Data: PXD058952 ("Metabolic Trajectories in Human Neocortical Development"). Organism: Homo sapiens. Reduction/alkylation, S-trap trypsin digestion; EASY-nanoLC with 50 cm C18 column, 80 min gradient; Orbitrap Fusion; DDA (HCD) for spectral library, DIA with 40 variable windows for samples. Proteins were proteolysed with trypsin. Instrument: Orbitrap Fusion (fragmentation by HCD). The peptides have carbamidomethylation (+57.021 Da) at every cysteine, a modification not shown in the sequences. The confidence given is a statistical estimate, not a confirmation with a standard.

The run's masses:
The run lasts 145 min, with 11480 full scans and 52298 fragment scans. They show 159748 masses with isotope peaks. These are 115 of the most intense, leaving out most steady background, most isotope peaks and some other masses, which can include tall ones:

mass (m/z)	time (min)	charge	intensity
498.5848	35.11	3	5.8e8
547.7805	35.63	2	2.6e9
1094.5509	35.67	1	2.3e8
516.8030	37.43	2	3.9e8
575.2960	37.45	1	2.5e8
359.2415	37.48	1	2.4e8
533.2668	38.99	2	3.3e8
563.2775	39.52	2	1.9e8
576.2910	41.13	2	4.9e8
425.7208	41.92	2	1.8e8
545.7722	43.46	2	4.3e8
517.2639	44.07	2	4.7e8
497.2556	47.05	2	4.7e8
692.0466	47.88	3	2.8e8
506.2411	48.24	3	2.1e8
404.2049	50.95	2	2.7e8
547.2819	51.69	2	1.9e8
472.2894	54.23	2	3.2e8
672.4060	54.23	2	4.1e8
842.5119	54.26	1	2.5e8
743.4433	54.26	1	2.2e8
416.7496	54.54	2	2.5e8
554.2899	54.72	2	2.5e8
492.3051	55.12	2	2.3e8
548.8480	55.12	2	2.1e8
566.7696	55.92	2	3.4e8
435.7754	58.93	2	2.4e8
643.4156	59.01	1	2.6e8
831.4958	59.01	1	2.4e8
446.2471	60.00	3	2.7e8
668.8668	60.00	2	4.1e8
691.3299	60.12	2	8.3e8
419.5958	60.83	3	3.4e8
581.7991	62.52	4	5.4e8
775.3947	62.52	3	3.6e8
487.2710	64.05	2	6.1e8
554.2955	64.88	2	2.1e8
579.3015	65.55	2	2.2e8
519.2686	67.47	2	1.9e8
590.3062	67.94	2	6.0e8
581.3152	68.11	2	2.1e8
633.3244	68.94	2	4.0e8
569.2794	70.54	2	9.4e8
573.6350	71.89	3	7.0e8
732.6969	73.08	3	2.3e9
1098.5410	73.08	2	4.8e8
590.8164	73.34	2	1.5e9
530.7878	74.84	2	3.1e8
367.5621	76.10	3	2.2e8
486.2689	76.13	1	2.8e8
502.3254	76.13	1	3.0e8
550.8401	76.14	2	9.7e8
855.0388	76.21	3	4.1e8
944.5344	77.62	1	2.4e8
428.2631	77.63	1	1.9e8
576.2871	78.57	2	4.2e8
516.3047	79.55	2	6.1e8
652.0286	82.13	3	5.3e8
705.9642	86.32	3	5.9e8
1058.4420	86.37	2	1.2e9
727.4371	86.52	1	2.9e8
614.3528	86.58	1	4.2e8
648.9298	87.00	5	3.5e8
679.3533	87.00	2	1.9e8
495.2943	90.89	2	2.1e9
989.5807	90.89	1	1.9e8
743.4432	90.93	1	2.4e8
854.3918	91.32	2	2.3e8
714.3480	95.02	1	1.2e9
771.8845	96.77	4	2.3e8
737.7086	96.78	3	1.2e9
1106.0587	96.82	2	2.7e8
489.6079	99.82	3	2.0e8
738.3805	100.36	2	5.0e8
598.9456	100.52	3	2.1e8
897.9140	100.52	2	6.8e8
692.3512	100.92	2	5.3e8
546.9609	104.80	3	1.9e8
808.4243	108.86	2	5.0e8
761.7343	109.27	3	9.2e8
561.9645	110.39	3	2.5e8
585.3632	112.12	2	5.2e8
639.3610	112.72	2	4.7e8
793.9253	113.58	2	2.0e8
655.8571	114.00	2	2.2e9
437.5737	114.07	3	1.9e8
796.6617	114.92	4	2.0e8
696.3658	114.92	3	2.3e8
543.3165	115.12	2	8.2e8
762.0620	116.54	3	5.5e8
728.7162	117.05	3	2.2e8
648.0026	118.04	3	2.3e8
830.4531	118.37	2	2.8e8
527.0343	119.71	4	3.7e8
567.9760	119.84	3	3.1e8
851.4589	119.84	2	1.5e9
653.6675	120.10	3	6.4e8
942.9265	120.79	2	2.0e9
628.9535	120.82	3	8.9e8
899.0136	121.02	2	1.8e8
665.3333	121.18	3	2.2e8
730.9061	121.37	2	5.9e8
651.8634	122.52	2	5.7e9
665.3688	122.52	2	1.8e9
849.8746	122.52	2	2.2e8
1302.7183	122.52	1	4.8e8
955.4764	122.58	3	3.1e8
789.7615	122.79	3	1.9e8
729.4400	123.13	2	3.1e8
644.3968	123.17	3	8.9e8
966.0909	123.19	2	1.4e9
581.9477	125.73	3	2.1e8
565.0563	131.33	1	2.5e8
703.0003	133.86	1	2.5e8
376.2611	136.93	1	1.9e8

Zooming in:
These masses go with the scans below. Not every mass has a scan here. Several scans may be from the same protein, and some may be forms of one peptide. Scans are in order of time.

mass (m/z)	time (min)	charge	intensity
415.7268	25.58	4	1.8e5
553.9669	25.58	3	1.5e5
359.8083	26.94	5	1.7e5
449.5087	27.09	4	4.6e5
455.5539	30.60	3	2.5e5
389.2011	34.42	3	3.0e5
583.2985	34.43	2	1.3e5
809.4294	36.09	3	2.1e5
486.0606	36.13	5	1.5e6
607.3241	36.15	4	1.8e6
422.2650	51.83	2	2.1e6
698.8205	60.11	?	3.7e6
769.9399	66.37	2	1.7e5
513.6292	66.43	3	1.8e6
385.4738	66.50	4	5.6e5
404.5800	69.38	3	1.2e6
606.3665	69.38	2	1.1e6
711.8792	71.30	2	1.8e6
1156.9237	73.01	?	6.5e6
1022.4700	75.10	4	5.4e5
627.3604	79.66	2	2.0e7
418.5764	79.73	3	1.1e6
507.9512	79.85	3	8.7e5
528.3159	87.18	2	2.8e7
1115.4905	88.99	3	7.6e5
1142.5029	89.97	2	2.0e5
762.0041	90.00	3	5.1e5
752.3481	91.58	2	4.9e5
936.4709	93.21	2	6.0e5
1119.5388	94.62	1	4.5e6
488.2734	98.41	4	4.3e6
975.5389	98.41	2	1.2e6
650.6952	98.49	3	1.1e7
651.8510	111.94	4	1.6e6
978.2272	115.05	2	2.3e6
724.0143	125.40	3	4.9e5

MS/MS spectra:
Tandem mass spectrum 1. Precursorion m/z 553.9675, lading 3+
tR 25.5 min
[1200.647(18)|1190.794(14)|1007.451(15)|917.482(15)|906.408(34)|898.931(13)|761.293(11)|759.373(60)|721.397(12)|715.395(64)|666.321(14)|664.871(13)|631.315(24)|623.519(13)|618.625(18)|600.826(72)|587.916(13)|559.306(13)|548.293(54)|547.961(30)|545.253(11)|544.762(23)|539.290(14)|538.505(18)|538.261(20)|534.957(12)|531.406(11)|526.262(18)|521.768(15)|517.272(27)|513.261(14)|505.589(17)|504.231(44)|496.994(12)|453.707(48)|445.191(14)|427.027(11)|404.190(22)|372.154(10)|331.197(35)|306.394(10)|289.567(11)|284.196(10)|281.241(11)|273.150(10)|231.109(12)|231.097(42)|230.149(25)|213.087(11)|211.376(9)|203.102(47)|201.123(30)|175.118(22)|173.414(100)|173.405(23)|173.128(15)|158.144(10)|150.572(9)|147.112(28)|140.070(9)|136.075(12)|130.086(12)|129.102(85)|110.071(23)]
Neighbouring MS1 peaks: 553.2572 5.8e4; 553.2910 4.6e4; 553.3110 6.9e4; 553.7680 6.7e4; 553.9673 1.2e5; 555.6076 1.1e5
Explained peaks:
- 147.112: y(1)
- 331.197: y(3)
- 559.306: y(5)
- 1200.647: y(11)
- 600.826: y(11)^2+
- 664.871: y(12)^2+
- 715.395: y(13)^2+
- 231.097: b(2)
- 129.102: y(1)-H2O
- 130.086: y(1)-NH3
- 213.087: b(2)-H2O
- 203.102: a(2)
- 547.961: precursor-H2O^3+
- 548.293: precursor-NH3^3+
Sequences that fit:
1. TETKPSVTEKEVPSK (confidence 0.99)
Apparently also in the isolation window: VTM[Oxidation]QNLNDR (2+, m/z 553.77): y(1) 175.118, b(2) 201.123, y(3) 404.190, y(4) 517.272, y(5) 631.315, y(6) 759.373, y(7) 906.408, y(8) 1007.451

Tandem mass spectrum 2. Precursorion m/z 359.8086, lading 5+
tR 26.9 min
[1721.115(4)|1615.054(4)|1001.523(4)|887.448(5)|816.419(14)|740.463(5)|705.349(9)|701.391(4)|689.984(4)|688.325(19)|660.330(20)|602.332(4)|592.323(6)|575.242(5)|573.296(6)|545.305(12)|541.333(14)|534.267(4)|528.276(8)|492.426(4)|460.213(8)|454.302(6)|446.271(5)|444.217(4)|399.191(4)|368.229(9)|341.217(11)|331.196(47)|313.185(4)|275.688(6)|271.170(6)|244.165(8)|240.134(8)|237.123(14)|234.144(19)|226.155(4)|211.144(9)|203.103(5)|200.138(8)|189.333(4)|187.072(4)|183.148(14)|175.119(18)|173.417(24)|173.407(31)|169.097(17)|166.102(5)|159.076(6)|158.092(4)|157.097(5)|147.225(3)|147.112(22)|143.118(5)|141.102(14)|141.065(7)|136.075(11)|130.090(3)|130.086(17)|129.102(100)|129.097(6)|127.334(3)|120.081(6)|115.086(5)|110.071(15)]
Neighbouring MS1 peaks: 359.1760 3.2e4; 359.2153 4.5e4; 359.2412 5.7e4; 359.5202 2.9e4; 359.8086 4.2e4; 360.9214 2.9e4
Explained peaks:
- 147.112: y(1)
- 234.144: y(2)
- 331.196: y(3)
- 166.102: y(3)^2+
- 541.333: y(5)
- 271.170: y(5)^2+
- 740.463: y(7)
- 187.072: b(2)
- 887.448: b(8)
- 528.276: b(10)^2+
- 129.102: y(1)-H2O
- 130.086: y(1)-NH3
- 313.185: y(3)-H2O
- 157.097: y(3)-H2O^2+
- 446.271: y(9)-NH3^2+
- 159.076: a(2)
- 240.134: int(PAA)
- 368.229: int(KPAA)
- 460.213: int(SRES)
Sequences that fit:
1. ADSRESLKPAAKPLPSK (confidence 0.90)

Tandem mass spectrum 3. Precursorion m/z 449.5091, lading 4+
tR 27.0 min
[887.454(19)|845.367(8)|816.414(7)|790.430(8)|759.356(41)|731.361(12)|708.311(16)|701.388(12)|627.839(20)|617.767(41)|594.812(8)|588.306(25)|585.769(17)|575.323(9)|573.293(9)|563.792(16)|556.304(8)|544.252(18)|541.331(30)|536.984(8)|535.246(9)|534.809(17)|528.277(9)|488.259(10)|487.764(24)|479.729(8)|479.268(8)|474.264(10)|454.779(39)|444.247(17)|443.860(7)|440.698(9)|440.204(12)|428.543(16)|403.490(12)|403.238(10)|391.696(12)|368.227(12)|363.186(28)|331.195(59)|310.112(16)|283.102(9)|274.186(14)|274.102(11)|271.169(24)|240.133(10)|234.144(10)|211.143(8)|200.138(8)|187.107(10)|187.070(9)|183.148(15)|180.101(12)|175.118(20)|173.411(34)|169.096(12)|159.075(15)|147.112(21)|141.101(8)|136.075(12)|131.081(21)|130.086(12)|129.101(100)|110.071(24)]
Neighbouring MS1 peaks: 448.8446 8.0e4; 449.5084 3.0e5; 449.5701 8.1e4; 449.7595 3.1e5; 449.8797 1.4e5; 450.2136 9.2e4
Same neutral mass as scan 2, in a different charge state and at about the same time. Recurring here: scan 2's b(2), b(8), b(10)^2+, y(1), y(2), y(3), y(5) and y(5)^2+.
Explained peaks:
- 147.112: y(1)
- 234.144: y(2)
- 331.195: y(3)
- 541.331: y(5)
- 271.169: y(5)^2+
- 454.779: y(9)^2+
- 536.984: y(15)^3+
- 575.323: y(16)^3+
- 187.070: b(2)
- 274.102: b(3)
- 759.356: b(7)
- 887.454: b(8)
- 528.277: b(10)^2+
- 563.792: b(11)^2+
- 627.839: b(12)^2+
- 129.101: y(1)-H2O
- 130.086: y(1)-NH3
- 159.075: a(2)
- 731.361: a(7)
- 240.133: int(PAA)
- 368.227: int(KPAA)
Sequences that fit:
1. ADSRESLKPAAKPLPSK (confidence 0.99)

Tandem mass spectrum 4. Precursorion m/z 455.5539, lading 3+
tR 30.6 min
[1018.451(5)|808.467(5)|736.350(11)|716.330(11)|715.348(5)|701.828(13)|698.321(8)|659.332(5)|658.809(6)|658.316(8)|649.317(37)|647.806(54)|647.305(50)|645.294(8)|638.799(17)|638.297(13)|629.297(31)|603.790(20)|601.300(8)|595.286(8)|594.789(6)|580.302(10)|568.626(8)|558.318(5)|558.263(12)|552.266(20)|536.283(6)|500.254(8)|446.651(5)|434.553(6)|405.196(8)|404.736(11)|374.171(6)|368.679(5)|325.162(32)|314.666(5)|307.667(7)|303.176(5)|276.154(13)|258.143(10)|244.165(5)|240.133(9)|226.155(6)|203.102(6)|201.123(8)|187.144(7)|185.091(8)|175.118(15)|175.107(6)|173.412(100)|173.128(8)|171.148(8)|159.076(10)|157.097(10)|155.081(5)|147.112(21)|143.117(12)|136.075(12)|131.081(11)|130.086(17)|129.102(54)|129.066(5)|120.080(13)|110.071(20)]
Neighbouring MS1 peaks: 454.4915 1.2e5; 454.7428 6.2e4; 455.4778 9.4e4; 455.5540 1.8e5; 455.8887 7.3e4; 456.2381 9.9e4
Explained peaks:
- 147.112: y(1)
- 276.154: y(2)
- 405.196: y(3)
- 203.102: y(3)^2+
- 552.266: y(4)
- 649.317: y(5)
- 325.162: y(5)^2+
- 736.350: y(6)
- 368.679: y(6)^2+
- 603.790: y(11)^2+
- 647.305: y(12)^2+
- 159.076: b(2)
- 500.254: b(6)
- 629.297: b(7)
- 716.330: b(8)
- 129.102: y(1)-H2O
- 130.086: y(1)-NH3
- 258.143: y(2)-H2O
- 594.789: y(11)-H2O^2+
- 638.297: y(12)-H2O^2+
- 698.321: b(8)-H2O
- 131.081: a(2)
- 601.300: a(7)
- 129.066: int(GA)
- 157.097: int(SP-CO)
- 185.091: int(SP)
- 374.171: int(PFE)
- 120.080: Imm-F
- 595.286: y(11)-H2O^2+ iso1
- 638.799: y(12)-H2O^2+ iso1
- 647.806: y(12)^2+ iso1
Sequences that fit:
1. ASGRGAESPFEEK (confidence 0.99)

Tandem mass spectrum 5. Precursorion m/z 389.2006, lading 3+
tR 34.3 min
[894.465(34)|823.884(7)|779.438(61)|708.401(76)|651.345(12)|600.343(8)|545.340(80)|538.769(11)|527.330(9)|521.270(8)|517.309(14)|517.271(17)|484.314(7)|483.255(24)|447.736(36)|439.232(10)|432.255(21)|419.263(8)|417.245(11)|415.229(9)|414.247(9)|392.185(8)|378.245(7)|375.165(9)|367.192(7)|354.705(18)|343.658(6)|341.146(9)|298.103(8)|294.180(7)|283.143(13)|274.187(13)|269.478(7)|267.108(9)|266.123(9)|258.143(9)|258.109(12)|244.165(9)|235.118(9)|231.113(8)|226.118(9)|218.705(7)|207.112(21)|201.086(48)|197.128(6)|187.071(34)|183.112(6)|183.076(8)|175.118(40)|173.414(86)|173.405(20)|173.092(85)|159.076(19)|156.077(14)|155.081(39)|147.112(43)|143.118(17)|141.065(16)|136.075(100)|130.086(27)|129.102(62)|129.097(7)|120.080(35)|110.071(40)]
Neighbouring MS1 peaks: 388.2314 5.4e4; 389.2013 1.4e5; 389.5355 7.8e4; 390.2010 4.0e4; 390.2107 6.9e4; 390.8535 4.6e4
Explained peaks:
- 147.112: y(1)
- 432.255: y(3)
- 545.340: y(4)
- 708.401: y(5)
- 354.705: y(5)^2+
- 779.438: y(6)
- 894.465: y(7)
- 447.736: y(7)^2+
- 483.255: y(8)^2+
- 201.086: b(2)
- 129.102: y(1)-H2O
- 130.086: y(1)-NH3
- 258.143: y(2)-H2O
- 414.247: y(3)-H2O
- 415.229: y(3)-NH3
- 527.330: y(4)-H2O
- 538.769: y(9)-H2O^2+
- 183.076: b(2)-H2O
- 173.092: a(2)
- 159.076: int(AD-CO)
- 187.071: int(AD)
- 258.109: int(ADA)
- 136.075: Imm-Y
Sequences that fit:
1. AEADAYIREK (confidence 0.99)

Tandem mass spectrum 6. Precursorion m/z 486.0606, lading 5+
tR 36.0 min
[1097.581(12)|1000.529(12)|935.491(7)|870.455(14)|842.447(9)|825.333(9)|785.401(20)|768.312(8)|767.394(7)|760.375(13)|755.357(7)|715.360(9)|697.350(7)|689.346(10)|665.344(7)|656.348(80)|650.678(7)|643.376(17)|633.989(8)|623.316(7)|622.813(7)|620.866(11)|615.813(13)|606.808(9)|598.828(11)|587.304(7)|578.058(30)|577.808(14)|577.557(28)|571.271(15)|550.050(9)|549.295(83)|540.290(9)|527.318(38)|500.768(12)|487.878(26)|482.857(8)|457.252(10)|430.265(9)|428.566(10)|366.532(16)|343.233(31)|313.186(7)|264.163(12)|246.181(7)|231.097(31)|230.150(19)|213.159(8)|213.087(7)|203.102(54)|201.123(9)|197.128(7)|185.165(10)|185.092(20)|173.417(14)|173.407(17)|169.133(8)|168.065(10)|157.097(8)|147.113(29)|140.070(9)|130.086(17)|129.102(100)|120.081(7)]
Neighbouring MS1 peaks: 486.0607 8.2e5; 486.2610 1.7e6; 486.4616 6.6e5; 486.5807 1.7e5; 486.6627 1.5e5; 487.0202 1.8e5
Against scan 1, this peptide measures about 766.39 Da heavier. Shared peaks include scan 1's b(2) and y(1). Shifted by that mass: scan 1's y(3) to 1097.581 (y(10) here).
Explained peaks:
- 147.113: y(1)
- 246.181: y(2)
- 343.233: y(3)
- 430.265: y(4)
- 527.318: y(5)
- 264.163: y(5)^2+
- 785.401: y(7)
- 457.252: y(8)^2+
- 1000.529: y(9)
- 500.768: y(9)^2+
- 1097.581: y(10)
- 549.295: y(10)^2+
- 366.532: y(10)^3+
- 598.828: y(11)^2+
- 842.447: y(15)^2+
- 935.491: y(17)^2+
- 656.348: y(18)^3+
- 231.097: b(2)
- 615.813: b(11)^2+
- 665.344: b(12)^2+
- 633.989: b(17)^3+
- 129.102: y(1)-H2O
- 130.086: y(1)-NH3
- 767.394: y(7)-H2O
- 540.290: y(10)-H2O^2+
- 213.087: b(2)-H2O
- 606.808: b(11)-H2O^2+
- 203.102: a(2)
- 157.097: int(PS-CO)
- 169.133: int(VP-CO)
- 185.092: int(PS)
- 197.128: int(VP)
- 201.123: int(VT)
- 230.150: int(TK)
- 313.186: int(KPS)
- 571.271: int(PSKEE)
Sequences that fit:
1. TETKPSVTEKEVPSKEEPSPVK (confidence 0.99)

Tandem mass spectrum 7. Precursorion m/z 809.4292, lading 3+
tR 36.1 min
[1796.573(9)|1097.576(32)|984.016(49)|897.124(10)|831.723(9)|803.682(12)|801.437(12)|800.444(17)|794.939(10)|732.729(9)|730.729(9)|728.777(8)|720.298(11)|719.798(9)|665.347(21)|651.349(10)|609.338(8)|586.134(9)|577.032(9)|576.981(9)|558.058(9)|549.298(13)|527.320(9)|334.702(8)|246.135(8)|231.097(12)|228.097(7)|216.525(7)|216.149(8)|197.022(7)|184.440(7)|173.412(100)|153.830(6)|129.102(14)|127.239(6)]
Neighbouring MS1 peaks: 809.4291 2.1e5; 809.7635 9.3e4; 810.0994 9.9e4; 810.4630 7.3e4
Same neutral mass as scan 6, in a different charge state and at about the same time. The peaks in common include scan 6's b(2), b(12)^2+, y(5), y(10) and y(10)^2+.
Explained peaks:
- 527.320: y(5)
- 1097.576: y(10)
- 549.298: y(10)^2+
- 984.016: y(18)^2+
- 732.729: y(20)^3+
- 231.097: b(2)
- 665.347: b(12)^2+
- 129.102: y(1)-H2O
Sequences that fit:
1. TETKPSVTEKEVPSKEEPSPVK (confidence 0.60)

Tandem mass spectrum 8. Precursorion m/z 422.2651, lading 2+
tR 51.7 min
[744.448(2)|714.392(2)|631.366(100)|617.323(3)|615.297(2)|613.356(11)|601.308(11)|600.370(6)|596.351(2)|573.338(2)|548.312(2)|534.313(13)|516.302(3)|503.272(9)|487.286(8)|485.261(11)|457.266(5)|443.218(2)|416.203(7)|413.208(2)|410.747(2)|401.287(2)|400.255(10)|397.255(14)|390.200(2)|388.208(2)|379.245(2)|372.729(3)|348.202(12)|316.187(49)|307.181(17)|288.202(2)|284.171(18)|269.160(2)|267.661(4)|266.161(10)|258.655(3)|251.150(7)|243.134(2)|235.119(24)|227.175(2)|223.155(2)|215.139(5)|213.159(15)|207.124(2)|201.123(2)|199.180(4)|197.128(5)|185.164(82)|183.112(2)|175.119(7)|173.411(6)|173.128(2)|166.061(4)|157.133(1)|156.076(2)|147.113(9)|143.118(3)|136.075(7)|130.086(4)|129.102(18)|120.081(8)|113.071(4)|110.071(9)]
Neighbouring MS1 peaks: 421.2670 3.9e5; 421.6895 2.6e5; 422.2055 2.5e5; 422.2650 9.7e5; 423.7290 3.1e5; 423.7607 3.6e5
Explained peaks:
- 147.113: y(1)
- 284.171: y(2)
- 397.255: y(3)
- 534.313: y(4)
- 267.661: y(4)^2+
- 631.366: y(5)
- 316.187: y(5)^2+
- 744.448: y(6)
- 372.729: y(6)^2+
- 213.159: b(2)
- 129.102: y(1)-H2O
- 130.086: y(1)-NH3
- 266.161: y(2)-H2O
- 379.245: y(3)-H2O
- 516.302: y(4)-H2O
- 185.164: a(2)
- 207.124: int(PH-CO)
- 223.155: int(HI-CO)
- 235.119: int(PH)
- 251.150: int(HI)
- 348.202: int(IPH)
- 388.208: int(HIH)
- 485.261: int(PHIH)
- 110.071: Imm-H
Sequences that fit:
1. VIPHIHK (confidence 0.98)

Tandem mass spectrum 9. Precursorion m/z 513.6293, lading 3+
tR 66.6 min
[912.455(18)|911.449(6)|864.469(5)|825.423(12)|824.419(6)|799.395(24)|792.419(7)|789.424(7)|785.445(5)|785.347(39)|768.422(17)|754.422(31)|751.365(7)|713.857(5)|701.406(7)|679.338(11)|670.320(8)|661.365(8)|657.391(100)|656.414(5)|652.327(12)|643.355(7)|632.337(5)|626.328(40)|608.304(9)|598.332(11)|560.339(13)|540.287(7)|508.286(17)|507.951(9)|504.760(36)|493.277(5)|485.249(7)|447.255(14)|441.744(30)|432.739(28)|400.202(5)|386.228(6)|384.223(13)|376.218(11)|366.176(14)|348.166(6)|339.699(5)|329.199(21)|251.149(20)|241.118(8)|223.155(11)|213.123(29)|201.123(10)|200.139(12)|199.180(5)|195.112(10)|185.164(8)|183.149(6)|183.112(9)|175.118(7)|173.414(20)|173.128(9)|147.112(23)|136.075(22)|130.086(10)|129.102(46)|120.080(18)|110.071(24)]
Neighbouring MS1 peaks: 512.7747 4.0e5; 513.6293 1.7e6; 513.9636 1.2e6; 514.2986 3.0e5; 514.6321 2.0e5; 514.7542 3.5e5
Explained peaks:
- 147.112: y(1)
- 376.218: y(3)
- 447.255: y(4)
- 560.339: y(5)
- 657.391: y(6)
- 329.199: y(6)^2+
- 785.445: y(7)
- 701.406: y(12)^2+
- 251.149: b(2)
- 366.176: b(3)
- 626.328: b(5)
- 754.422: b(6)
- 441.744: b(7)^2+
- 129.102: y(1)-H2O
- 130.086: y(1)-NH3
- 768.422: y(7)-NH3
- 384.223: y(7)-H2O^2+
- 348.166: b(3)-H2O
- 864.469: b(7)-H2O
- 432.739: b(7)-H2O^2+
- 223.155: a(2)
- 598.332: a(5)
- 507.951: precursor-NH3^3+
- 110.071: Imm-H
- 120.080: Imm-F
Sequences that fit:
1. HLDFLKQPLATQK (confidence 0.99)

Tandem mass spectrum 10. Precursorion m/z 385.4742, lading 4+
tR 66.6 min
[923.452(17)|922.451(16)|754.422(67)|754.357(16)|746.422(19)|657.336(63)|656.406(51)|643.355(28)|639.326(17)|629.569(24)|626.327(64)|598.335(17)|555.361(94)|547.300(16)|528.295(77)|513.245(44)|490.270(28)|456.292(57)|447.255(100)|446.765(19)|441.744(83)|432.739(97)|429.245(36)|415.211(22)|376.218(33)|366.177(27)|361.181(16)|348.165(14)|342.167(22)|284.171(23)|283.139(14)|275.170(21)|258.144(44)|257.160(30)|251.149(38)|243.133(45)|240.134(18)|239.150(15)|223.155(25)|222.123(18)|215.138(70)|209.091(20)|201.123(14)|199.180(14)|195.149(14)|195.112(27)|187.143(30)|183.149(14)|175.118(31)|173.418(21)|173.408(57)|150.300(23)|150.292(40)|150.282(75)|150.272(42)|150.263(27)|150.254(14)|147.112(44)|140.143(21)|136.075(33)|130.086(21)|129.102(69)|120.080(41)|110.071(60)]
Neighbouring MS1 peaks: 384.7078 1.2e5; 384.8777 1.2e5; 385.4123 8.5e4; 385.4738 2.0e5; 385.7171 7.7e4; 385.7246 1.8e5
The same neutral mass as scan 9, in a different charge state and at about the same time. Shared peaks include scan 9's b(2), b(3), b(5), b(6), b(7)^2+, y(1), y(3) and y(4).
Explained peaks:
- 147.112: y(1)
- 275.170: y(2)
- 376.218: y(3)
- 447.255: y(4)
- 251.149: b(2)
- 366.177: b(3)
- 513.245: b(4)
- 626.327: b(5)
- 754.422: b(6)
- 441.744: b(7)^2+
- 490.270: b(8)^2+
- 129.102: y(1)-H2O
- 130.086: y(1)-NH3
- 257.160: y(2)-H2O
- 258.144: y(2)-NH3
- 429.245: y(4)-H2O
- 348.165: b(3)-H2O
- 432.739: b(7)-H2O^2+
- 223.155: a(2)
- 598.335: a(5)
- 110.071: Imm-H
- 120.080: Imm-F
Sequences that fit:
1. HLDFLKQPLATQK (confidence 0.99)

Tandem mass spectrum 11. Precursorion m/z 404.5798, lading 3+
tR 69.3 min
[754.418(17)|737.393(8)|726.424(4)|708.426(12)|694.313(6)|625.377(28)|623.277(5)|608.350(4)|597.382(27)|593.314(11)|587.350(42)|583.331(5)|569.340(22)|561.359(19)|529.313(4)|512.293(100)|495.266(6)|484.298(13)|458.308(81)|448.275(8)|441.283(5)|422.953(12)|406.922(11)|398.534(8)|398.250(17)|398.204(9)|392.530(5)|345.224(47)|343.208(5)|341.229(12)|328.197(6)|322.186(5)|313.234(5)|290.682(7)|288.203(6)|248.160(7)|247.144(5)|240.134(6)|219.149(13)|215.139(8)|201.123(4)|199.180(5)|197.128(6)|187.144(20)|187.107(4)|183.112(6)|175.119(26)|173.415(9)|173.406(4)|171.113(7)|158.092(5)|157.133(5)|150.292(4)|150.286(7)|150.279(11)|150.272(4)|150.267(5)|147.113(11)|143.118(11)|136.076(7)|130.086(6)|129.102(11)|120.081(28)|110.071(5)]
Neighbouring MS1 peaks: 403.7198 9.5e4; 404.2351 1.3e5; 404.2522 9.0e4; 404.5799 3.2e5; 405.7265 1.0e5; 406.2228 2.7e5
Explained peaks:
- 175.119: y(1)
- 288.203: y(2)
- 345.224: y(3)
- 458.308: y(4)
- 587.350: y(5)
- 341.229: b(3)
- 398.250: b(4)
- 512.293: b(5)
- 625.377: b(6)
- 754.418: b(7)
- 158.092: y(1)-NH3
- 328.197: y(3)-NH3
- 441.283: y(4)-NH3
- 569.340: y(5)-H2O
- 495.266: b(5)-NH3
- 608.350: b(6)-NH3
- 737.393: b(7)-NH3
- 313.234: a(3)
- 484.298: a(5)
- 597.382: a(6)
- 726.424: a(7)
- 143.118: int(IG-CO)
- 171.113: int(IG)
Sequences that fit:
1. RAIGNIELGIR (confidence 0.99)

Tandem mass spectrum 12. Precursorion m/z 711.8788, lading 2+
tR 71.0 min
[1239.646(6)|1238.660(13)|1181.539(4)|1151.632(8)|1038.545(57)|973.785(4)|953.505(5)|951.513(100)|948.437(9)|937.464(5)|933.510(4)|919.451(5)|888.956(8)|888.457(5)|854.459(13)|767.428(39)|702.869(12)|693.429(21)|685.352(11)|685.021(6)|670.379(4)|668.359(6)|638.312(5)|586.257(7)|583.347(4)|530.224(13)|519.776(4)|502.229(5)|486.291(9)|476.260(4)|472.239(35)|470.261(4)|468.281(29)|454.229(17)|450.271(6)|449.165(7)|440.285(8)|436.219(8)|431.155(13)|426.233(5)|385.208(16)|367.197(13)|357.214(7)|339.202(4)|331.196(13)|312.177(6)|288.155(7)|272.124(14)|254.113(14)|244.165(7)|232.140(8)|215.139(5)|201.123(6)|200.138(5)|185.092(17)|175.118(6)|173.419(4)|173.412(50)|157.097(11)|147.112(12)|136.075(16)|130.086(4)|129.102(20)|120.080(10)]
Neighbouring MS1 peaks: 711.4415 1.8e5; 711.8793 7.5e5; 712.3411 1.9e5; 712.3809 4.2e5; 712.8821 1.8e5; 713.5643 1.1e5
Explained peaks:
- 147.112: y(1)
- 486.291: y(4)
- 670.379: y(6)
- 767.428: y(7)
- 854.459: y(8)
- 951.513: y(9)
- 476.260: y(9)^2+
- 1038.545: y(10)
- 519.776: y(10)^2+
- 1151.632: y(11)
- 1238.660: y(12)
- 668.359: y(13)^2+
- 185.092: b(2)
- 272.124: b(3)
- 385.208: b(4)
- 472.239: b(5)
- 937.464: b(10)
- 129.102: y(1)-H2O
- 130.086: y(1)-NH3
- 468.281: y(4)-H2O
- 933.510: y(9)-H2O
- 254.113: b(3)-H2O
- 367.197: b(4)-H2O
- 454.229: b(5)-H2O
- 638.312: b(7)-H2O
- 919.451: b(10)-H2O
- 157.097: a(2)
- 357.214: a(4)
- 702.869: precursor-H2O^2+
- 201.123: int(SL)
- 288.155: int(SLS)
Sequences that fit:
1. SPSLSPSPPSPLEK (confidence 0.99)

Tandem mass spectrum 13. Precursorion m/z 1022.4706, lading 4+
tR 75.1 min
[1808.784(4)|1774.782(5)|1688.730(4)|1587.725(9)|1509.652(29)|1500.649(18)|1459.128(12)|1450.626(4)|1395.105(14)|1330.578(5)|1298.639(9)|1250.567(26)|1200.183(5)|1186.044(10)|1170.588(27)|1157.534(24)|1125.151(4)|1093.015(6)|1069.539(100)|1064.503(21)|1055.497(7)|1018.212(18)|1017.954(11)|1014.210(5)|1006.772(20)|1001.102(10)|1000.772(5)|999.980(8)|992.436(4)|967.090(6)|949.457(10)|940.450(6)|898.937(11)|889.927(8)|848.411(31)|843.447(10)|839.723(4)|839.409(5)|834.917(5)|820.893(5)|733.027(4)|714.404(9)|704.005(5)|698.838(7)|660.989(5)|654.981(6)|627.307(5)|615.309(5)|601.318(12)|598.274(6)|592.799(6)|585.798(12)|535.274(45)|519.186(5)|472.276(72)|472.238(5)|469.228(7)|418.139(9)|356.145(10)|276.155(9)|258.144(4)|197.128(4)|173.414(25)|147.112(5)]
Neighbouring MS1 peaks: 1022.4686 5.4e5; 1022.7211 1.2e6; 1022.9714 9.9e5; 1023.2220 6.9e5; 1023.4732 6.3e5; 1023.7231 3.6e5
Explained peaks:
- 147.112: y(1)
- 276.155: y(2)
- 472.276: y(4)
- 601.318: y(5)
- 714.404: y(6)
- 843.447: y(7)
- 1069.539: y(9)
- 535.274: y(9)^2+
- 1170.588: y(10)
- 585.798: y(10)^2+
- 1298.639: y(11)
- 1587.725: y(13)
- 615.309: b(5)
- 592.799: b(11)^2+
- 698.838: b(13)^2+
- 848.411: b(16)^2+
- 898.937: b(17)^2+
- 949.457: b(18)^2+
- 999.980: b(19)^2+
- 1064.503: b(20)^2+
- 1093.015: b(21)^2+
- 1157.534: b(22)^2+
- 1186.044: b(23)^2+
- 1250.567: b(24)^2+
- 1330.578: b(25)^2+
- 1395.105: b(26)^2+
- 1459.128: b(27)^2+
- 1509.652: b(28)^2+
- 1006.772: b(28)^3+
- 1125.151: b(31)^3+
- 258.144: y(2)-H2O
- 839.409: b(16)-H2O^2+
- 889.927: b(17)-H2O^2+
- 940.450: b(18)-H2O^2+
- 1055.497: b(20)-H2O^2+
- 1450.626: b(27)-NH3^2+
- 1500.649: b(28)-H2O^2+
- 1017.954: precursor-H2O^4+
- 1018.212: precursor-NH3^4+
- 197.128: int(PV)
- 356.145: int(PEE)
- 418.139: int(CEQ)
- 469.228: int(PEEL)
- 519.186: int(CEQT)
- 598.274: int(PEELE)
Sequences that fit:
1. EREVTKGPAESPDEGITTTEGEGECEQTPEELEPVEK (confidence 0.99)

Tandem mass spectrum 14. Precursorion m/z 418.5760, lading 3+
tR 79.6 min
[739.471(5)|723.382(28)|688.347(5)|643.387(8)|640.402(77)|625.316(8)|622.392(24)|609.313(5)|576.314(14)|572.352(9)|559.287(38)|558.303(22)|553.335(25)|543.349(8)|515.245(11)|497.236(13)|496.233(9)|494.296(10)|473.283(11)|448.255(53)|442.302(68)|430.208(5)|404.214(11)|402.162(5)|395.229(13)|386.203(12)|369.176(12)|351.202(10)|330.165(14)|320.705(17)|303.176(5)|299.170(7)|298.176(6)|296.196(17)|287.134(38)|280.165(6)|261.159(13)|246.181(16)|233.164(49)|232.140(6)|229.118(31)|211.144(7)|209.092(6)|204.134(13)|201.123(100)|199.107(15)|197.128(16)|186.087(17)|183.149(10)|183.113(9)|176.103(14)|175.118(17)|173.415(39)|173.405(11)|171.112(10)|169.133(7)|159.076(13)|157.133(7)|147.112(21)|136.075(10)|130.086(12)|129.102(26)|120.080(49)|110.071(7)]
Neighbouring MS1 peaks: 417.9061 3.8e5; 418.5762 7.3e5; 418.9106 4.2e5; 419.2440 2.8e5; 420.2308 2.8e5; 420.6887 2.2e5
Explained peaks:
- 147.112: y(1)
- 246.181: y(2)
- 442.302: y(4)
- 543.349: y(5)
- 640.402: y(6)
- 320.705: y(6)^2+
- 739.471: y(7)
- 229.118: b(2)
- 330.165: b(3)
- 515.245: b(5)
- 129.102: y(1)-H2O
- 130.086: y(1)-NH3
- 622.392: y(6)-H2O
- 369.176: b(4)-H2O
- 497.236: b(5)-H2O
- 201.123: a(2)
- 280.165: int(VPT-H2O)
- 287.134: int(TGQ)
- 296.196: int(PVV)
- 298.176: int(VPT)
- 386.203: int(TGQV)
- 395.229: int(VPTP)
- 494.296: int(PTPVV)
Sequences that fit:
1. DLTGQVPTPVVK (confidence 0.99)

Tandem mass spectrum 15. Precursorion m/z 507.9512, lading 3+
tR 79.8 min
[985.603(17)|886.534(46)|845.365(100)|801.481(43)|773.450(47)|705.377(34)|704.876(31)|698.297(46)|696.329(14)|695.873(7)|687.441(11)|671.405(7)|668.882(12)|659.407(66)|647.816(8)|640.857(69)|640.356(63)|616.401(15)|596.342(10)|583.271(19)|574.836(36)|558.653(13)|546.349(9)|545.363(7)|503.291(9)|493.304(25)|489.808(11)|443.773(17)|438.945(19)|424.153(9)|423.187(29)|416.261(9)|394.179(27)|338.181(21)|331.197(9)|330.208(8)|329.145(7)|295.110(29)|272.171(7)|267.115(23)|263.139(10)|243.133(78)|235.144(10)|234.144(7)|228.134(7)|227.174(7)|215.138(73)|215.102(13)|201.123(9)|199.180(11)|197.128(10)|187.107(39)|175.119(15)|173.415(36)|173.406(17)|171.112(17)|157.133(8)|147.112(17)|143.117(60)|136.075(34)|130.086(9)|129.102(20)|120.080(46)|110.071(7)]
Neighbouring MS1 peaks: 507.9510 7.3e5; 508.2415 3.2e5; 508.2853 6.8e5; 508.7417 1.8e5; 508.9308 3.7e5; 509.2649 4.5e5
Explained peaks:
- 147.112: y(1)
- 234.144: y(2)
- 659.407: y(6)
- 330.208: y(6)^2+
- 773.450: y(7)
- 886.534: y(8)
- 443.773: y(8)^2+
- 985.603: y(9)
- 493.304: y(9)^2+
- 574.836: y(10)^2+
- 640.356: y(11)^2+
- 704.876: y(12)^2+
- 243.133: b(2)
- 129.102: y(1)-H2O
- 130.086: y(1)-NH3
- 695.873: y(12)-H2O^2+
- 215.138: a(2)
- 394.179: int(MYV)
- 424.153: int(EMY)
- 136.075: Imm-Y
- 640.857: y(11)^2+ iso1
- 705.377: y(12)^2+ iso1
Sequences that fit:
1. LEMYVLNPVK[Methyl]SSK (confidence 0.85)

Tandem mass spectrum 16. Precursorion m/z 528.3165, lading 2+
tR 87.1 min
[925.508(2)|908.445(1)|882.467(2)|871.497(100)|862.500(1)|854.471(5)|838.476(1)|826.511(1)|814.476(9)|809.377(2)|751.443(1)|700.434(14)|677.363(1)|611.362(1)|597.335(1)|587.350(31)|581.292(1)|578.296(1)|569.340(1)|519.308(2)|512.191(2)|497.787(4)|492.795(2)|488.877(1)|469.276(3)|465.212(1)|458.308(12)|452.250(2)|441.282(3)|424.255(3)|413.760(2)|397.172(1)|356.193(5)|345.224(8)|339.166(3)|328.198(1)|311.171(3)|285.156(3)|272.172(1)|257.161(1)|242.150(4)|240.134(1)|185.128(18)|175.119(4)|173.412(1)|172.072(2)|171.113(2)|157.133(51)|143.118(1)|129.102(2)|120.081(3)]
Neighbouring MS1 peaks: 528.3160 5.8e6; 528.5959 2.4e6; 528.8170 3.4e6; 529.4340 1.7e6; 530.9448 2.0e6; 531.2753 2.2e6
Compared with scan 11, the neutral mass is about 156.10 Da lighter. The peaks in common include scan 11's y(1), y(3), y(4) and y(5). Shifted by that mass: scan 11's b(3) to 185.128 (b(2) here), b(4) to 242.150 (b(3) here), b(5) to 356.193 (b(4) here), b(6) to 469.276 (b(5) here).
Explained peaks:
- 175.119: y(1)
- 345.224: y(3)
- 458.308: y(4)
- 587.350: y(5)
- 700.434: y(6)
- 814.476: y(7)
- 871.497: y(8)
- 492.795: y(9)^2+
- 185.128: b(2)
- 242.150: b(3)
- 356.193: b(4)
- 469.276: b(5)
- 328.198: y(3)-NH3
- 441.282: y(4)-NH3
- 569.340: y(5)-H2O
- 854.471: y(8)-NH3
- 339.166: b(4)-NH3
- 452.250: b(5)-NH3
- 581.292: b(6)-NH3
- 157.133: a(2)
- 519.308: precursor-H2O^2+
- 143.118: int(IG-CO)
- 171.113: int(IG)
- 172.072: int(GN)
- 285.156: int(IGN)
Sequences that fit:
1. AIGNIELGIR (confidence 0.99)

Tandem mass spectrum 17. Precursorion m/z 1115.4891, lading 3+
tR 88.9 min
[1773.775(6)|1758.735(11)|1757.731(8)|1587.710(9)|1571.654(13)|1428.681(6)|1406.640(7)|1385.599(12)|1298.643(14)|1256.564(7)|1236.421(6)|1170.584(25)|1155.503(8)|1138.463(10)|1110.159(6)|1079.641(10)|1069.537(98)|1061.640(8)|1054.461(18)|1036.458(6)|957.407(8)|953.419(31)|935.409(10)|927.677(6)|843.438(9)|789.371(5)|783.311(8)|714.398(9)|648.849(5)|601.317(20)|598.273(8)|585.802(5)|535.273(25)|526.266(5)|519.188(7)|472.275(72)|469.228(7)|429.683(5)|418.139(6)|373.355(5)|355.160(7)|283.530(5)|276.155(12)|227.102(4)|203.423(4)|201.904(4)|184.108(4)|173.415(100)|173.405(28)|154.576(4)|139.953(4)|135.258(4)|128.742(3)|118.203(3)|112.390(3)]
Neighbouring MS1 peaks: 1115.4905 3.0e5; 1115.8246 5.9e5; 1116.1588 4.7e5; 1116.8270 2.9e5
Against scan 13, this peptide measures about 742.41 Da lighter. The peaks in common include scan 13's y(6), y(7), y(9), y(9)^2+, y(10), y(10)^2+, y(11) and y(13).
Explained peaks:
- 276.155: y(2)
- 472.275: y(4)
- 601.317: y(5)
- 714.398: y(6)
- 843.438: y(7)
- 1069.537: y(9)
- 535.273: y(9)^2+
- 1170.584: y(10)
- 585.802: y(10)^2+
- 1298.643: y(11)
- 1587.710: y(13)
- 1773.775: y(15)
- 355.160: b(4)
- 783.311: b(8)
- 953.419: b(10)
- 1054.461: b(11)
- 1155.503: b(12)
- 1256.564: b(13)
- 1385.599: b(14)
- 1571.654: b(16)
- 1757.731: b(18)
- 526.266: y(9)-H2O^2+
- 935.409: b(10)-H2O
- 1036.458: b(11)-H2O
- 227.102: int(PE)
- 418.139: int(CEQ)
- 469.228: int(PEEL)
- 519.188: int(CEQT)
- 598.273: int(PEELE)
- 1758.735: b(18) iso1
Sequences that fit:
1. GPAESPDEGITTTEGEGECEQTPEELEPVEK (confidence 0.98)

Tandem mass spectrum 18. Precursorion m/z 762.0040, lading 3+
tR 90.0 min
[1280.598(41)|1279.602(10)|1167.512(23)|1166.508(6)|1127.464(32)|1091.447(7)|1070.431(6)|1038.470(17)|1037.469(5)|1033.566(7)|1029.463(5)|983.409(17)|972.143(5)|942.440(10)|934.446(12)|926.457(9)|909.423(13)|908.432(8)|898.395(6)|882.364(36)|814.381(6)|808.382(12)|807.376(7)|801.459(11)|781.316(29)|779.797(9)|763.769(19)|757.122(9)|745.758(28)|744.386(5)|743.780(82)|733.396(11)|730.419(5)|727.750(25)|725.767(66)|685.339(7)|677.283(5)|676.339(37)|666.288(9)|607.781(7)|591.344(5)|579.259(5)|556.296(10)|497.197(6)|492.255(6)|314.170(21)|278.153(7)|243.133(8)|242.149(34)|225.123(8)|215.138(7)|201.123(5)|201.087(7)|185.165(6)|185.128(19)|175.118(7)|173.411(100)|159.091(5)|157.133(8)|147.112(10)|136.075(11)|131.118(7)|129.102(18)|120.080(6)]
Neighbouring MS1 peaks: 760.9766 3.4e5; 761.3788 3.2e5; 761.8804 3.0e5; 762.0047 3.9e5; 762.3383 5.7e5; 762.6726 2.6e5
Explained peaks:
- 147.112: y(1)
- 278.153: y(2)
- 579.259: y(4)
- 666.288: y(5)
- 781.316: y(6)
- 882.364: y(7)
- 983.409: y(8)
- 1127.464: y(10)
- 185.128: b(2)
- 314.170: b(3)
- 556.296: b(5)
- 685.339: b(6)
- 814.381: b(7)
- 942.440: b(8)
- 1029.463: b(9)
- 129.102: y(1)-H2O
- 157.133: a(2)
- 159.091: Imm-W
Sequences that fit:
1. IAELEEEQSQGSTTN[Deamidated]SDWMK (confidence 0.99)

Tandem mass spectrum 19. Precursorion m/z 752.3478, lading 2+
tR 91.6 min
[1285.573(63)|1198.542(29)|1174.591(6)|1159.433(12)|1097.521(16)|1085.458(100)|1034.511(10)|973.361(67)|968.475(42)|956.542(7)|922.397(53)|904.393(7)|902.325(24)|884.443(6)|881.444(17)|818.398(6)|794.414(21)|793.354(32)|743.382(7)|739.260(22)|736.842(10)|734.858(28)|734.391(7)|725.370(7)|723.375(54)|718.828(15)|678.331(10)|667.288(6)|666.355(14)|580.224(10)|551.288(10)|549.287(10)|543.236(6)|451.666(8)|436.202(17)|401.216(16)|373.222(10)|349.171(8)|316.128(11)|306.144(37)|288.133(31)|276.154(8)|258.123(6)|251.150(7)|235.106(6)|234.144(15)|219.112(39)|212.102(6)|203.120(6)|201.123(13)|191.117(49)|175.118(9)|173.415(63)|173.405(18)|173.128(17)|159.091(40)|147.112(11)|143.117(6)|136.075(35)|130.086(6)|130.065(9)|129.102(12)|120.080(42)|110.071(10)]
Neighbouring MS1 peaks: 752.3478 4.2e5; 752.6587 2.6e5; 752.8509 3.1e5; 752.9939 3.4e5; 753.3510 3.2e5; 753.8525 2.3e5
Explained peaks:
- 147.112: y(1)
- 234.144: y(2)
- 349.171: y(3)
- 436.202: y(4)
- 549.287: y(5)
- 678.331: y(6)
- 793.354: y(7)
- 922.397: y(8)
- 1085.458: y(9)
- 543.236: y(9)^2+
- 1198.542: y(10)
- 1285.573: y(11)
- 219.112: b(2)
- 306.144: b(3)
- 129.102: y(1)-H2O
- 130.086: y(1)-NH3
- 904.393: y(8)-H2O
- 288.133: b(3)-H2O
- 401.216: b(4)-H2O
- 191.117: a(2)
- 173.128: int(SL-CO)
- 201.123: int(SL)
- 235.106: int(FS)
- 120.080: Imm-F
- 136.075: Imm-Y
Sequences that fit:
1. AFSLYEDEISDSK (confidence 0.99)

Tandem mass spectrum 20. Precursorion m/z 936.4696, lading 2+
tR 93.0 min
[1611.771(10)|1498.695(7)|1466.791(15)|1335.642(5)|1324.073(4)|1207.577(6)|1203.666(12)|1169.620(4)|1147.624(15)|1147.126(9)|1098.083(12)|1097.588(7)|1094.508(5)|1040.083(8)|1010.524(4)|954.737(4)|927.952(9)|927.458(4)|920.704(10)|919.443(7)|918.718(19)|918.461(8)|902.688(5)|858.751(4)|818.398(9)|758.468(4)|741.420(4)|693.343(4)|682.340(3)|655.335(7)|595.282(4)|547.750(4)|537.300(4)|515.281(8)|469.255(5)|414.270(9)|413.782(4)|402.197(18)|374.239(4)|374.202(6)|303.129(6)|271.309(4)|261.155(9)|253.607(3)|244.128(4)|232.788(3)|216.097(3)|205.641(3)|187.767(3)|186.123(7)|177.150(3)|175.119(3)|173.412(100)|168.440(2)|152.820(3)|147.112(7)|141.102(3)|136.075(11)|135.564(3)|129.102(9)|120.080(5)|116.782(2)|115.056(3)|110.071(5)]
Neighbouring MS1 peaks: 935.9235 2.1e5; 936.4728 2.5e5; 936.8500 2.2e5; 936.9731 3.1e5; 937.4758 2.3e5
Explained peaks:
- 147.112: y(1)
- 261.155: y(2)
- 374.239: y(3)
- 537.300: y(4)
- 547.750: b(9)^2+
- 1207.577: b(10)
- 1335.642: b(11)
- 1498.695: b(12)
- 1611.771: b(13)
- 129.102: y(1)-H2O
- 244.128: y(2)-NH3
- 595.282: b(10)-H2O^2+
- 927.458: precursor-H2O^2+
- 927.952: precursor-NH3^2+
- 120.080: Imm-F
- 136.075: Imm-Y
Sequences that fit:
1. RSIEEACFTLQYLNK (confidence 0.90)

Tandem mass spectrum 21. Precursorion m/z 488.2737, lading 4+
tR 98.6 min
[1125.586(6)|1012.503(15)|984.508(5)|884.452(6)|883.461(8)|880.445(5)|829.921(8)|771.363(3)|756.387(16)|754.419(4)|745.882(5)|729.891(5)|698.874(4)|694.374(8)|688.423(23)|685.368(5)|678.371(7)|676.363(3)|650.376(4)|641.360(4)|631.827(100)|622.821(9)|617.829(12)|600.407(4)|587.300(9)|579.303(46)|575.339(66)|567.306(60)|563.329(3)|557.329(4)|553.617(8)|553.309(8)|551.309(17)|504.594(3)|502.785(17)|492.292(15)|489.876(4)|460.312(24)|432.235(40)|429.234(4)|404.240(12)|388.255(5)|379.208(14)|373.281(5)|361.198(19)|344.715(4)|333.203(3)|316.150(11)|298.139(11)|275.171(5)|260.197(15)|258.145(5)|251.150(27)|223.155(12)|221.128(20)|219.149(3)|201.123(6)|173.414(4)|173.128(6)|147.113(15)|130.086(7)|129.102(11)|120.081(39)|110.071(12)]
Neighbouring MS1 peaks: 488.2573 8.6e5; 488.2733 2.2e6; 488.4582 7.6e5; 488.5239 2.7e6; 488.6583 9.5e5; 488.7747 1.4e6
Explained peaks:
- 147.113: y(1)
- 260.197: y(2)
- 373.281: y(3)
- 460.312: y(4)
- 575.339: y(5)
- 688.423: y(6)
- 344.715: y(6)^2+
- 694.374: y(12)^2+
- 729.891: y(13)^2+
- 251.150: b(2)
- 379.208: b(3)
- 492.292: b(4)
- 563.329: b(5)
- 502.785: b(9)^2+
- 567.306: b(10)^2+
- 631.827: b(11)^2+
- 745.882: b(13)^2+
- 129.102: y(1)-H2O
- 130.086: y(1)-NH3
- 557.329: y(5)-H2O
- 685.368: y(12)-H2O^2+
- 361.198: b(3)-H2O
- 622.821: b(11)-H2O^2+
- 223.155: a(2)
- 173.128: int(SL-CO)
- 201.123: int(SL)
- 298.139: int(LDS-H2O)
- 316.150: int(LDS)
- 429.234: int(LDSL)
- 110.071: Imm-H
Sequences that fit:
1. HLQLAIRGDEELDSLIK (confidence 0.99)
Apparently also in the isolation window: RGFAFVTFDDHDSVDKIVIQK (5+, m/z 488.26): y(2) 275.171, y(3) 388.255, b(4) 432.235, b(5) 579.303, y(5) 600.407, b(6) 678.371

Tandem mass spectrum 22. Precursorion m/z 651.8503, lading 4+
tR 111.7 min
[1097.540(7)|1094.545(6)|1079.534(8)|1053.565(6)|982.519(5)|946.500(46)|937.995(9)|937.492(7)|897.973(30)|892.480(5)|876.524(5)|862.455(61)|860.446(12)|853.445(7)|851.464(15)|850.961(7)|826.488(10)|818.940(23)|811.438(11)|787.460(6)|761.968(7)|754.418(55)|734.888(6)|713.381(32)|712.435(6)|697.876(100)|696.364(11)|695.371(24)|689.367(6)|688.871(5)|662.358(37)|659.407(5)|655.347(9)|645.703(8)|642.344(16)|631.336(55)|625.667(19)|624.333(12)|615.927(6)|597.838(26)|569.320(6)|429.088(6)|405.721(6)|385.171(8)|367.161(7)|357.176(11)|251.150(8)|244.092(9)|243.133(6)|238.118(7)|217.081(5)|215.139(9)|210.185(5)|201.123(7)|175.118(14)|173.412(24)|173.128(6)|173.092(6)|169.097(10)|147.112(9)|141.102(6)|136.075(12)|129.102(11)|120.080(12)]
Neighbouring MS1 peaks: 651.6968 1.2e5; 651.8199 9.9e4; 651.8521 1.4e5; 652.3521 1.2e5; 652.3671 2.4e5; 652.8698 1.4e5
Explained peaks:
- 175.118: y(1)
- 597.838: y(10)^2+
- 662.358: y(11)^2+
- 697.876: y(12)^2+
- 754.418: y(13)^2+
- 818.940: y(14)^2+
- 862.455: y(15)^2+
- 897.973: y(16)^2+
- 946.500: y(17)^2+
- 631.336: y(17)^3+
- 244.092: b(2)
- 357.176: b(3)
- 642.344: b(6)
- 713.381: b(7)
- 1097.540: b(11)
- 688.871: y(12)-H2O^2+
- 689.367: y(12)-NH3^2+
- 853.445: y(15)-H2O^2+
- 937.492: y(17)-H2O^2+
- 937.995: y(17)-NH3^2+
- 624.333: b(6)-H2O
- 695.371: b(7)-H2O
- 1079.534: b(11)-H2O
- 141.102: int(AP-CO)
- 169.097: int(AP)
- 173.092: int(TA)
- 215.139: int(LT)
- 217.081: int(SE)
- 243.133: int(EI)
- 251.150: int(LH)
- 385.171: int(PASE)
Sequences that fit:
1. QDLLTAAPASEIAEGLNLHTIRDR (confidence 0.99)

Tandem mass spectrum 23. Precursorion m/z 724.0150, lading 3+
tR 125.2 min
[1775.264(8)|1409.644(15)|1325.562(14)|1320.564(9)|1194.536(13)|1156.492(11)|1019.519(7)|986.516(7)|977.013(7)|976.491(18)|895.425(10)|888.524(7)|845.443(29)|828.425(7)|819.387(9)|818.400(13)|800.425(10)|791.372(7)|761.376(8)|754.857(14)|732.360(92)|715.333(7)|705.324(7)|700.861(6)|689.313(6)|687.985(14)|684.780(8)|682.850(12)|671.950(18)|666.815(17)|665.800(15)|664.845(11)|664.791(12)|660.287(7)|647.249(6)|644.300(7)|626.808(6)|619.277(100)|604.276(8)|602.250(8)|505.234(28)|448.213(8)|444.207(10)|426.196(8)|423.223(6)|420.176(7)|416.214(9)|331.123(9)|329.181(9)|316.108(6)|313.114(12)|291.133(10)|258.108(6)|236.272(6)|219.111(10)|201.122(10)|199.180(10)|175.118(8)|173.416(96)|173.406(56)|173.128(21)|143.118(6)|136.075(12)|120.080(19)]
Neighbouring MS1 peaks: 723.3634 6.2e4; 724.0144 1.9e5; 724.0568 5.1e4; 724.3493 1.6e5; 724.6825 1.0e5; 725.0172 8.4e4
Explained peaks:
- 175.118: y(1)
- 448.213: y(4)
- 505.234: y(5)
- 619.277: y(6)
- 732.360: y(7)
- 845.443: y(8)
- 423.223: y(8)^2+
- 976.491: y(9)
- 1409.644: y(13)
- 705.324: y(13)^2+
- 754.857: y(14)^2+
- 331.123: b(4)
- 444.207: b(5)
- 761.376: b(8)
- 1194.536: b(12)
- 602.250: y(6)-NH3
- 715.333: y(7)-NH3
- 313.114: b(4)-H2O
- 426.196: b(5)-H2O
- 644.300: b(7)-H2O
- 416.214: a(5)
- 219.111: int(FA)
- 120.080: Imm-F
Sequences that fit:
1. GDSALFAVN[Deamidated]GFNMLINGGSER (confidence 0.80)
2. GDSALFAVNGFN[Deamidated]MLINGGSER (confidence 0.15)

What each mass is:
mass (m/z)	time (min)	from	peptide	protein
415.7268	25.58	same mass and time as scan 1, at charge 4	TETKPSVTEKEVPSK	MAP1B
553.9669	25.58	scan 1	TETKPSVTEKEVPSK	MAP1B
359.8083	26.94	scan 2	ADSRESLKPAAKPLPSK	MAP1B
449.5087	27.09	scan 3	ADSRESLKPAAKPLPSK	MAP1B
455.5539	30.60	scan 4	ASGRGAESPFEEK	MAP1B
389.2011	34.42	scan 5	AEADAYIREK	MAP1B
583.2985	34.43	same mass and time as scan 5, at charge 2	AEADAYIREK	MAP1B
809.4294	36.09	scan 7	TETKPSVTEKEVPSKEEPSPVK (uncertain)	MAP1B, if the peptide is right
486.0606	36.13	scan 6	TETKPSVTEKEVPSKEEPSPVK	MAP1B
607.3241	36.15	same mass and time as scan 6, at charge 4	TETKPSVTEKEVPSKEEPSPVK	MAP1B
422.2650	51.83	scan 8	VIPHIHK	H2AZ1 (or a close relative)
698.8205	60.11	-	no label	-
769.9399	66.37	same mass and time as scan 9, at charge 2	HLDFLKQPLATQK	MAP1B
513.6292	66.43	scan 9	HLDFLKQPLATQK	MAP1B
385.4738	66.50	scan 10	HLDFLKQPLATQK	MAP1B
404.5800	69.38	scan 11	RAIGNIELGIR	MAP1B
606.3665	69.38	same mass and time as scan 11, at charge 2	RAIGNIELGIR	MAP1B
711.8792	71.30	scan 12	SPSLSPSPPSPLEK	MAP1B
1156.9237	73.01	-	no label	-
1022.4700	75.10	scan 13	EREVTKGPAESPDEGITTTEGEGECEQTPEELEPVEK	MAP1B
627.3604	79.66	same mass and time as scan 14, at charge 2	DLTGQVPTPVVK	MAP1B
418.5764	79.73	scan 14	DLTGQVPTPVVK	MAP1B
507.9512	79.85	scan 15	LEMYVLNPVK[Methyl]SSK	MAP1B
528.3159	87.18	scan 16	AIGNIELGIR	MAP1B
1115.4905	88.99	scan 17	GPAESPDEGITTTEGEGECEQTPEELEPVEK	MAP1B
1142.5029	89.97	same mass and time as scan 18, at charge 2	IAELEEEQSQGSTTN[Deamidated]SDWMK	MAP1B
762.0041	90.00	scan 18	IAELEEEQSQGSTTN[Deamidated]SDWMK	MAP1B
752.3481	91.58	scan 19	AFSLYEDEISDSK	VPS35
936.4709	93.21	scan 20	RSIEEACFTLQYLNK	MAP1B
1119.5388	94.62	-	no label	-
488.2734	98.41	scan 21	HLQLAIRGDEELDSLIK	H2AZ1 (or a close relative)
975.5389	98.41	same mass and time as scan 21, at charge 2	HLQLAIRGDEELDSLIK	H2AZ1 (or a close relative)
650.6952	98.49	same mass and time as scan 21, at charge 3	HLQLAIRGDEELDSLIK	H2AZ1 (or a close relative)
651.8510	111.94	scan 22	QDLLTAAPASEIAEGLNLHTIRDR	ARL3
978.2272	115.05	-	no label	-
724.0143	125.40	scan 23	GDSALFAVN[Deamidated]GFNMLINGGSER (site uncertain)	MAP1B

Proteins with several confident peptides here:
- Scans 1, 2, 3, 4, 5, 6, 9, 10, 11, 12, 13, 14, 15, 16, 17, 18, 20 and 23: 16 peptides of Microtubule-associated protein 1B (MAP1B, P46821). These scans cover residues 54-64, 270-290, 328-347, 376-390, 420-432, 507-531, 539-555, 596-617, 881-917, 980-989, 1256-1269 and 1420-1432 of its 2468 residues. Scan 7 may belong here too.
- Scans 8 and 21: 2 peptides of Histone H2A.Z (H2AZ1, P0C0S5). These scans cover residues 86-102 and 110-116 of its 128 residues. Each could also come from a close relative.